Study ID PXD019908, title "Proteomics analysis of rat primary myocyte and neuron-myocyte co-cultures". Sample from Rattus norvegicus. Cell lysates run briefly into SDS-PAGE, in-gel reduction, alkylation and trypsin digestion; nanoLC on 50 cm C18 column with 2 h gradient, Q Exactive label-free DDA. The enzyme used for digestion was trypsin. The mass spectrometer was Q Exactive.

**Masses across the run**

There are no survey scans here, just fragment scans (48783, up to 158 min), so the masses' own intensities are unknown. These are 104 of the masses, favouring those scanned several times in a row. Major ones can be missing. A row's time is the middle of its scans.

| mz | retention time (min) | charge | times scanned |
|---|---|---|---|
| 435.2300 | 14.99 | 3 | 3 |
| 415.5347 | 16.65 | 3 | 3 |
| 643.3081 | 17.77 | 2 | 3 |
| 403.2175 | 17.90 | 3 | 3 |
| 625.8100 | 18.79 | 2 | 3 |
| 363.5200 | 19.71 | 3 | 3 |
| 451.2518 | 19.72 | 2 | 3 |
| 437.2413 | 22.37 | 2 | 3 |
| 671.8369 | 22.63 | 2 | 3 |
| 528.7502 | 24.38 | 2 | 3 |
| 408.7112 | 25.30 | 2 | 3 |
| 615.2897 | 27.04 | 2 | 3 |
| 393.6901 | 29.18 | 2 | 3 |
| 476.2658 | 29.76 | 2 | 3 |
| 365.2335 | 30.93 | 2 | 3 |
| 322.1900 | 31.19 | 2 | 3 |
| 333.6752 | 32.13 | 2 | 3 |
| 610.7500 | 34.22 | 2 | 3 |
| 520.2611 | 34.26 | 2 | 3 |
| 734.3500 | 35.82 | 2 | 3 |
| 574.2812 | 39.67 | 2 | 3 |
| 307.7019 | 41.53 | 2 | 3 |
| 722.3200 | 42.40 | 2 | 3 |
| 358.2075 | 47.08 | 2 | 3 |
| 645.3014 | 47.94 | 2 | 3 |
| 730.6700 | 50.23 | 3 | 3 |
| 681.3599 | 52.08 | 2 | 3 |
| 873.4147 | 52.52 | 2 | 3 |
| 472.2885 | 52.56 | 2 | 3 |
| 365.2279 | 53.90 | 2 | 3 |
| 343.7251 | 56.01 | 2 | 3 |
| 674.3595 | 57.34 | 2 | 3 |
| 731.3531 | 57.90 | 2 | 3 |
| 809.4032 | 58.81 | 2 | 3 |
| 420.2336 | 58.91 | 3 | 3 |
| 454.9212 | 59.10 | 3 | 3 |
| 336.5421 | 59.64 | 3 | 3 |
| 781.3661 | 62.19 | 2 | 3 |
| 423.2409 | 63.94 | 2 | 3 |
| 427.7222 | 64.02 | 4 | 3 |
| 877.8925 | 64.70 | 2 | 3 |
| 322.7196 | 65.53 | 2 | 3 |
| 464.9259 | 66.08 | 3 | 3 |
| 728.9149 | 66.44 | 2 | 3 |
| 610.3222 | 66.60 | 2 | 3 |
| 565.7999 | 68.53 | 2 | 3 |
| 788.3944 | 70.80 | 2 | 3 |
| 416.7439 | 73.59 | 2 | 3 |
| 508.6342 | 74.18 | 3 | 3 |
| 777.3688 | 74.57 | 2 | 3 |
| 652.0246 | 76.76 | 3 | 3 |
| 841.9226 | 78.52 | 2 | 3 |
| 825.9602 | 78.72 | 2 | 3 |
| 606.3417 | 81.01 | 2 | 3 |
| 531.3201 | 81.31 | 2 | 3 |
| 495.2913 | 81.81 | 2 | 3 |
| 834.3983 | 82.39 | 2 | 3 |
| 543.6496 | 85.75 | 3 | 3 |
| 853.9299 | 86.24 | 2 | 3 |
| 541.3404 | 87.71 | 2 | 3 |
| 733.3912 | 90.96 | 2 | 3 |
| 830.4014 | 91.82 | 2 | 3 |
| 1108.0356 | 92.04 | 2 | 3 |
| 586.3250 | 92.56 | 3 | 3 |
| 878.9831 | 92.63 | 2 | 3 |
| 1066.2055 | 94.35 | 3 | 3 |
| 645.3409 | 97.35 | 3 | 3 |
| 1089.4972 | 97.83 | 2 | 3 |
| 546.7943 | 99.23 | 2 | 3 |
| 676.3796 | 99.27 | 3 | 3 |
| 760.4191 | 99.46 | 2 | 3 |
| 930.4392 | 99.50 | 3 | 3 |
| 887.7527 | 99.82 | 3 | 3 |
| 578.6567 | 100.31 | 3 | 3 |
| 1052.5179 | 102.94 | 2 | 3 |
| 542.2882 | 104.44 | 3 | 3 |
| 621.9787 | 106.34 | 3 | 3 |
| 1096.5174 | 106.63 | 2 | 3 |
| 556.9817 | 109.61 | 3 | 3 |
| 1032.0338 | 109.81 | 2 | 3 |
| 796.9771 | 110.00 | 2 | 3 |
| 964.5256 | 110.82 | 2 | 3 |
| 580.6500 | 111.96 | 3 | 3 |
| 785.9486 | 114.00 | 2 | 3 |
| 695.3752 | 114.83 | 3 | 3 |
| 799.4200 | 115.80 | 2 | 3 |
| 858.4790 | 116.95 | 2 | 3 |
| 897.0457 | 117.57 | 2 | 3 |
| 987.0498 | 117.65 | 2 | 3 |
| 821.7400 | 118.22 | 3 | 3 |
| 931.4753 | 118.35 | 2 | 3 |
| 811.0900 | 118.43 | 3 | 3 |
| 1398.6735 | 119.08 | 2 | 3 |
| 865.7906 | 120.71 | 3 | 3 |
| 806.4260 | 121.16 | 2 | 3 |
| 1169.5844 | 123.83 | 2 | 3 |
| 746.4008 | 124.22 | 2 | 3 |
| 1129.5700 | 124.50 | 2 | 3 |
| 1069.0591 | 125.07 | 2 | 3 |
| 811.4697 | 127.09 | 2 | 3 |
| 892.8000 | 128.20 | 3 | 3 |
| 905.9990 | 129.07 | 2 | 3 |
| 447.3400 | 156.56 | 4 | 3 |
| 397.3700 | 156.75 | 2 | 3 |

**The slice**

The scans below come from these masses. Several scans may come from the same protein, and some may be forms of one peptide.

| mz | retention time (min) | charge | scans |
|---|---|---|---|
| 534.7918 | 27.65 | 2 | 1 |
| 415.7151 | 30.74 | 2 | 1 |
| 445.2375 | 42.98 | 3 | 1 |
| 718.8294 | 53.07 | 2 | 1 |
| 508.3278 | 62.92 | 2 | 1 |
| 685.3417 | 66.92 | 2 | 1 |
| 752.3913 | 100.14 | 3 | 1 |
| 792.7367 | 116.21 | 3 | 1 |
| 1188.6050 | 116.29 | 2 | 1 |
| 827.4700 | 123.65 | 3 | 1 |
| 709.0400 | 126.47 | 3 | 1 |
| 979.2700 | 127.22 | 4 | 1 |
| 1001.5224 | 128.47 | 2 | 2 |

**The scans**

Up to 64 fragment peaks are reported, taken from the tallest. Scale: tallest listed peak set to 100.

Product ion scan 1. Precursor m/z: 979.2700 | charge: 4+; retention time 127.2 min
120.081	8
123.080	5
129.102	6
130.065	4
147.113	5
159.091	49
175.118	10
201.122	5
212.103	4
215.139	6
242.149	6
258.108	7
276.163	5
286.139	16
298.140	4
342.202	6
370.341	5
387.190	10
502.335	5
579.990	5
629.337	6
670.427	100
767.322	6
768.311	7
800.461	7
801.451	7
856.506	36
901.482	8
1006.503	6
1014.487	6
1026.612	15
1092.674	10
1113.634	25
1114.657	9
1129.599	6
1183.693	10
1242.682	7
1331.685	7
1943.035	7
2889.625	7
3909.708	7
Interpreted peaks: {"175.12": "y1 +R", "276.16": "y2 +T", "502.34": "y4 +LL", "670.43": "y6 +PA", "856.51": "y7 +W", "1026.61": "y9 +GL", "1113.63": "y10 +S", "286.14": "b3 +GDI", "387.19": "b4 +T", "201.12": "internal IS", "215.14": "internal IT", "242.15": "internal QL", "258.11": "internal EQ", "159.09": "imm. W"}
Proposed sequence: GDITSTEQLAQEMLIISHHPSLVAVQSGLWPALLTR with an M+2 precursor
Posterior probability: 40%
Other possibilities: GDITSTEQLAQEMLIISHHPSLVAVQ[+0.9840]SGLWPALLTR with an M+1 precursor - 40%; anything else - 20%
Source protein: Stalled ribosome sensor GCN1 (Gcn1, F1LRI5)

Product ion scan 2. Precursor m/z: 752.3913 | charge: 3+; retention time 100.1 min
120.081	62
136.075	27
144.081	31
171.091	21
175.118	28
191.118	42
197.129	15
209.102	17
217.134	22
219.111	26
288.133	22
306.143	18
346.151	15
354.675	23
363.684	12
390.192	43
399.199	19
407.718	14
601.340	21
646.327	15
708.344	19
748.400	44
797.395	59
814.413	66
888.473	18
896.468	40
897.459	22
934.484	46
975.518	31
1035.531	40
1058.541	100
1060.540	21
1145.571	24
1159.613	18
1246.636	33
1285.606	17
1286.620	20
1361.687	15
Interpreted peaks: {"175.12": "y1 +R", "646.33": "y6", "814.41": "y8 +PA", "407.72": "y8++", "1058.54": "y10 +PF", "1145.57": "y11 +S", "1246.64": "y12 +T", "209.10": "b2 +HA", "363.68": "b7++", "797.40": "b8 +A", "399.20": "b8++", "896.47": "b9 +V", "708.34": "b7-H2O", "354.68": "b7-H2O++", "390.19": "b8-H2O++", "191.12": "internal AF-CO", "197.13": "internal PV", "219.11": "internal AF", "120.08": "imm. F"}
Proposed sequence: HATPAFTAVLTSPFPASGMPVR
Posterior probability: 90%
Source protein: Collagen type VIII alpha 2 chain (Col8a2, A0ABK0LM23)

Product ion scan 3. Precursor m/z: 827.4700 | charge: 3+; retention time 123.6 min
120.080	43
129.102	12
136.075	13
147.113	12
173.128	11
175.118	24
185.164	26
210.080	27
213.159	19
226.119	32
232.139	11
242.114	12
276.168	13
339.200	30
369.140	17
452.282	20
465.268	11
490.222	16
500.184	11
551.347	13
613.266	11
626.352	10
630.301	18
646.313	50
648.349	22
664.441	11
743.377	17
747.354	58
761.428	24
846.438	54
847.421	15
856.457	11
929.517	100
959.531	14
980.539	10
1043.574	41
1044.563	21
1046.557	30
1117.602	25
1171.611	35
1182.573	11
Interpreted peaks: {"175.12": "y1 +R", "276.17": "y2 +T", "648.35": "y5 +C[+57.0215]LV", "761.43": "y6 +L", "929.52": "y8 +PA", "465.27": "y8++", "1043.57": "y9 +N", "1171.61": "y10 +Q", "213.16": "b2 +VL", "551.35": "b5 +PQL", "664.44": "b6 +I", "856.46": "y16-H2O++", "185.16": "a2", "339.20": "internal LPQ", "452.28": "internal LPQL"}
Proposed sequence: VLPQLISSITASVQNPALC[+57.0215]LVTR
Posterior probability: 90%
Source protein: Stalled ribosome sensor GCN1 (Gcn1, F1LRI5)

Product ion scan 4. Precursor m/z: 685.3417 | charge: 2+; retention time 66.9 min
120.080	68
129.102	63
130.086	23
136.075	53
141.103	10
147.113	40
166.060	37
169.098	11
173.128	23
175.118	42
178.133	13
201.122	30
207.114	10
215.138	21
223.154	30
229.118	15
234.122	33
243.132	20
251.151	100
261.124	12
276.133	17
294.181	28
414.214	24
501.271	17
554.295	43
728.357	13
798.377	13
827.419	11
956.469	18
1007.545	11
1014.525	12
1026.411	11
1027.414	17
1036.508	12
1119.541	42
Interpreted peaks: {"147.11": "y1 +K", "294.18": "y2 +F", "554.30": "y4 +PY", "728.36": "y6 +SS", "827.42": "y7 +V", "956.47": "y8 +E", "1119.54": "y9 +Y", "251.15": "b2 +LH", "414.21": "b3 +Y", "129.10": "y1-H2O", "130.09": "y1-NH3", "798.38": "b7-H2O", "223.15": "a2", "201.12": "internal EV-CO", "229.12": "internal EV", "261.12": "internal PY", "120.08": "imm. F", "136.08": "imm. Y"}
Proposed sequence: LHYEVSSPYFK
Posterior probability: 99%
Source protein: Cadherin-13 (Cdh13, F1M7X3)

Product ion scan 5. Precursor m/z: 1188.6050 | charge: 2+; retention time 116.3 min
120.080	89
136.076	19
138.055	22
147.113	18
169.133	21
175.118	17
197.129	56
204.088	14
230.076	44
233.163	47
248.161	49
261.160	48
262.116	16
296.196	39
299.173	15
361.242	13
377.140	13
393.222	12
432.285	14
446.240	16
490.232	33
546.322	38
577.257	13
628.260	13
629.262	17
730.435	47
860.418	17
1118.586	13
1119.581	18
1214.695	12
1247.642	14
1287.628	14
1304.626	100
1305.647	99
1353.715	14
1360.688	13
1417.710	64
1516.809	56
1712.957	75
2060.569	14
Interpreted peaks: {"147.11": "y1 +K", "248.16": "y2 +T", "361.24": "y3 +I", "432.29": "y4 +A", "546.32": "y5 +N", "730.44": "y7 +AL", "1118.59": "y10 +SWD", "1247.64": "y11 +E", "1304.63": "y12 +G", "1417.71": "y13 +L", "1516.81": "y14 +V", "261.16": "b2 +LF", "490.23": "b4 +ND", "577.26": "b5 +S", "860.42": "b8 +SPV", "1287.63": "y12-NH3", "233.16": "a2", "169.13": "internal PV-CO", "197.13": "internal PV", "230.08": "internal ND", "296.20": "internal PVV", "299.17": "internal ALN", "120.08": "imm. F", "1119.58": "y10 isotope"}
Proposed sequence: LFNDSSPVVLGESWDALNAITK
Posterior probability: 99%
Source protein: Stalled ribosome sensor GCN1 (Gcn1, F1LRI5)

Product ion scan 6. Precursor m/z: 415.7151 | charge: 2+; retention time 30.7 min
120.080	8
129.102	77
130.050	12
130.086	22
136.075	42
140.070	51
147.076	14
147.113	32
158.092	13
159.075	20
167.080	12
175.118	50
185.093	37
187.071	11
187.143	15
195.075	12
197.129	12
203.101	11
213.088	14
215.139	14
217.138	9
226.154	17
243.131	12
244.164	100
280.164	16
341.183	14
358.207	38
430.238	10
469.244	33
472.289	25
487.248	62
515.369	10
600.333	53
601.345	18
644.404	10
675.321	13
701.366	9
Interpreted peaks: {"147.11": "y1 +K", "244.16": "y2 +P", "358.21": "y3 +N", "487.25": "y4 +E", "600.33": "y5 +L", "129.10": "y1-H2O", "130.09": "y1-NH3", "226.15": "y2-H2O", "341.18": "y3-NH3", "469.24": "y4-H2O", "213.09": "b2-H2O", "203.10": "a2", "187.14": "internal TL-CO", "197.13": "internal TL-H2O", "215.14": "internal TL", "243.13": "internal LE"}
Proposed sequence: ETLENPK
Posterior probability: 99%
Source protein: Cadherin-13 (Cdh13, F1M7X3)

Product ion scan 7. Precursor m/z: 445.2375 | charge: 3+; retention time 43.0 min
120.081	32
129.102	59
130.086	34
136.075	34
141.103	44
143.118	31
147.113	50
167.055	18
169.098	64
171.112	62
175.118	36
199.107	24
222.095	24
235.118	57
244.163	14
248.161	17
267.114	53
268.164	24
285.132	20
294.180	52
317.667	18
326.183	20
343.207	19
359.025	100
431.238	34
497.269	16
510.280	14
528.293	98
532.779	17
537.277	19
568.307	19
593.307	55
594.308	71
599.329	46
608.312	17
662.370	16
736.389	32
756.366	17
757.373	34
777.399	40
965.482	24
Interpreted peaks: {"147.11": "y1 +K", "294.18": "y2 +F", "431.24": "y3 +H", "528.29": "y4 +P", "599.33": "y5 +A", "736.39": "y6 +H", "965.48": "y8 +TQ", "532.78": "y9++ +V", "568.31": "y10++ +A", "199.11": "b2 +TP", "594.31": "b11++", "129.10": "y1-H2O", "130.09": "y1-NH3", "510.28": "y4-H2O", "608.31": "y11-NH3++", "171.11": "a2", "141.10": "internal PA-CO", "169.10": "internal PA", "235.12": "internal PH", "268.16": "internal PAV", "285.13": "internal HF", "497.27": "internal PAVTQ", "120.08": "imm. F"}
Proposed sequence: TPAVTQHAPHFK
Posterior probability: 99%
Source protein: Thioredoxin-dependent peroxide reductase, mitochondrial (Prdx3, Q9Z0V6)

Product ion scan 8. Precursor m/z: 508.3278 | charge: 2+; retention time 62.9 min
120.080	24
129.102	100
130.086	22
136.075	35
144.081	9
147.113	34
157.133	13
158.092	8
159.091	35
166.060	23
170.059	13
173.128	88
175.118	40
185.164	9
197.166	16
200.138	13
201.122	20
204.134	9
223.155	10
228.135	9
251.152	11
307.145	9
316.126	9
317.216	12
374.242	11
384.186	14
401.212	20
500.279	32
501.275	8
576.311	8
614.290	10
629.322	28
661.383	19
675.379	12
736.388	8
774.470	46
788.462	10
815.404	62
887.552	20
Interpreted peaks: {"147.11": "y1 +K", "317.22": "y3 +GI", "374.24": "y4 +G", "661.38": "y7 +SSL", "774.47": "y8 +L", "887.55": "y9 +L", "129.10": "y1-H2O", "130.09": "y1-NH3"}
Proposed sequence: KLLSSLGGIK
Posterior probability: 99%
Source protein: Stalled ribosome sensor GCN1 (Gcn1, F1LRI5)

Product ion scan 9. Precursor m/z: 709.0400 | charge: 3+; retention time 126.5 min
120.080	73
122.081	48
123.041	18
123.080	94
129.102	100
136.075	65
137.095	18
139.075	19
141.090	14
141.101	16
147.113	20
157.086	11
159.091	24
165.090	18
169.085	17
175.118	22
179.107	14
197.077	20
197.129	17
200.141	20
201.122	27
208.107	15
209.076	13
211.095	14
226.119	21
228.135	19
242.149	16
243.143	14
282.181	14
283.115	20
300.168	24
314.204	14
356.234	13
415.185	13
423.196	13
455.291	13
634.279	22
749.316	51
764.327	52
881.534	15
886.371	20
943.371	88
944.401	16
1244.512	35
Interpreted peaks: {"175.12": "y1 +R", "634.28": "y5", "749.32": "y6 +D", "886.37": "y7 +H", "943.37": "y8 +G", "1244.51": "y11 +GML", "243.14": "b2 +KN", "356.23": "b3 +I", "455.29": "b4 +V", "226.12": "b2-NH3", "314.20": "internal SLL", "423.20": "internal LGHD"}
Proposed sequence: KNIVSLLLGMLGHDEDNTR
Posterior probability: 99%
Source protein: Stalled ribosome sensor GCN1 (Gcn1, F1LRI5)

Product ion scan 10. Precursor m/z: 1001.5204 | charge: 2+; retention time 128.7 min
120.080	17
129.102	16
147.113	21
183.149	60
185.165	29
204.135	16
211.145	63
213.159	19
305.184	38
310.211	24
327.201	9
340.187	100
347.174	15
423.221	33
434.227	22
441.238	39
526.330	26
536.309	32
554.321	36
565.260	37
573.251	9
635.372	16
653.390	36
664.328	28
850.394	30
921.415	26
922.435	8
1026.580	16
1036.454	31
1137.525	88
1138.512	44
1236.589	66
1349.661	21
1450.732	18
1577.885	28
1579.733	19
Interpreted peaks: {"147.11": "y1 +K", "204.14": "y2 +G", "305.18": "y3 +T", "434.23": "y4 +E", "565.26": "y5 +M", "664.33": "y6 +V", "850.39": "y8 +GE", "1036.45": "y10 +DA", "1137.53": "y11 +T", "1236.59": "y12 +V", "1349.66": "y13 +L", "1450.73": "y14 +T", "1579.73": "y15 +E", "213.16": "b2 +VL", "310.21": "b3 +P", "653.39": "b6 +LET", "129.10": "y1-H2O", "635.37": "b6-H2O", "185.17": "a2", "183.15": "internal LP-CO", "211.15": "internal LP", "340.19": "internal PLE", "441.24": "internal PLET", "554.32": "internal PLETL"}
Proposed sequence: VLPLETLVTDAGEVMETGK
Posterior probability: 99%
Source protein: Stalled ribosome sensor GCN1 (Gcn1, F1LRI5)

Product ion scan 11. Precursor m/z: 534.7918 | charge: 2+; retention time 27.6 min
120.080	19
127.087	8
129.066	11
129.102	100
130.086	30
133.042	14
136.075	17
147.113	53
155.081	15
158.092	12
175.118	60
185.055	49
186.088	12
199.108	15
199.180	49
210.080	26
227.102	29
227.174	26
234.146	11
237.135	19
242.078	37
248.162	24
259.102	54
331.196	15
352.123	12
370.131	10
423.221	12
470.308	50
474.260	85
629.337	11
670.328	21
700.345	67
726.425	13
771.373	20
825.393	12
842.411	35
Interpreted peaks: no assignments
Proposed sequence: no confident match

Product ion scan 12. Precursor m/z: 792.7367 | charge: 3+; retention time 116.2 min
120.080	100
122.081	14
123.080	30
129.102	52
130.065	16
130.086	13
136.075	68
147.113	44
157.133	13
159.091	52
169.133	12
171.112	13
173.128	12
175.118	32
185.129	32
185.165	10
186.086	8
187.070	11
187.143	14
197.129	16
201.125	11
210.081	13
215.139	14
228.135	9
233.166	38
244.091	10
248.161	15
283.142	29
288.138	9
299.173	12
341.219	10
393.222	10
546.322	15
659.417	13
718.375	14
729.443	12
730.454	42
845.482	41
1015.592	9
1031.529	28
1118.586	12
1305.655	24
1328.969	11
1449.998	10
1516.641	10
Same neutral mass as scan 5, at another charge and at about the same time. Recurring here: scan 5's y1, y2, y5 and y10.
Interpreted peaks: {"147.11": "y1 +K", "248.16": "y2 +T", "546.32": "y5 +NAI", "659.42": "y6 +L", "730.45": "y7 +A", "845.48": "y8 +D", "1118.59": "y10 +SW", "129.10": "y1-H2O", "130.09": "y1-NH3", "233.17": "a2", "299.17": "internal ALN", "120.08": "imm. F", "159.09": "imm. W"}
Proposed sequence: LFNDSSPVVLGESWDALNAITK
Posterior probability: 90%
Source protein: Stalled ribosome sensor GCN1 (Gcn1, F1LRI5)

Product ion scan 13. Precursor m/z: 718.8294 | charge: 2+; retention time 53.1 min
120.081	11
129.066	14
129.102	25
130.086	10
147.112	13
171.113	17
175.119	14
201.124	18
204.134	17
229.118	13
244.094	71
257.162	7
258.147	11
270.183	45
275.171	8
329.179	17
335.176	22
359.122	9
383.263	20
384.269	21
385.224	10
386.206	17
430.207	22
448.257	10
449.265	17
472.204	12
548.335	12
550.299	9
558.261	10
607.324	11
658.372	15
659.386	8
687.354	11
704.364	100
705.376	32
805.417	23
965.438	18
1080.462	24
Interpreted peaks: {"147.11": "y1 +K", "275.17": "y2 +Q", "550.30": "y4 +FQ", "607.32": "y5 +G", "704.36": "y6 +P", "805.42": "y7 +T", "965.44": "y8 +C[+57.0215]", "1080.46": "y9 +D", "129.07": "b2 +AG", "244.09": "b3 +D", "472.20": "b5 +LD", "129.10": "y1-H2O", "130.09": "y1-NH3", "257.16": "y2-H2O", "258.15": "y2-NH3", "386.21": "y3-NH3", "687.35": "y6-NH3", "201.12": "internal DL-CO", "229.12": "internal DL", "430.21": "internal PGFQ", "120.08": "imm. F"}
Proposed sequence: AGDLDC[+57.0215]TPGFQQK
Posterior probability: 99%
Source protein: Cadherin-13 (Cdh13, F1M7X3)

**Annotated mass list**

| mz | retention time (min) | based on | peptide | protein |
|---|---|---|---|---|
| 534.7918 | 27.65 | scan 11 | no label | - |
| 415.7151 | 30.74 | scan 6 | ETLENPK | Cdh13 |
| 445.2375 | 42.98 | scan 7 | TPAVTQHAPHFK | Prdx3 |
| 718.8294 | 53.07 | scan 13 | AGDLDC[+57.0215]TPGFQQK | Cdh13 |
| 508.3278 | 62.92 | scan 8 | KLLSSLGGIK | Gcn1 |
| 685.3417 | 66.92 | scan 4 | LHYEVSSPYFK | Cdh13 |
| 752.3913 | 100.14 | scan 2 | HATPAFTAVLTSPFPASGMPVR | Col8a2 |
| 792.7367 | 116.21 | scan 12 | LFNDSSPVVLGESWDALNAITK | Gcn1 |
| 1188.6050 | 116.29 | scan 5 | LFNDSSPVVLGESWDALNAITK | Gcn1 |
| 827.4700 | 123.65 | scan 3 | VLPQLISSITASVQNPALC[+57.0215]LVTR | Gcn1 |
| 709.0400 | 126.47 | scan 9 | KNIVSLLLGMLGHDEDNTR | Gcn1 |
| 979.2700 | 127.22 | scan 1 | GDITSTEQLAQEMLIISHHPSLVAVQSGLWPALLTR with an M+2 precursor (uncertain) | Gcn1 |
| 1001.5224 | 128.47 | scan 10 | VLPLETLVTDAGEVMETGK | Gcn1 |

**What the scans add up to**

- Scans 1, 3, 5, 8, 9, 10 and 12: 6 peptides of Stalled ribosome sensor GCN1 (Gcn1, F1LRI5). These scans cover residues 590-599, 617-635, 658-693, 738-760, 2200-2221 and 2425-2443 of its 2671 residues.
- Scans 4, 6 and 13: 3 peptides of Cadherin-13 (Cdh13, F1M7X3). These scans cover residues 52-64, 94-104 and 350-356 of its 744 residues.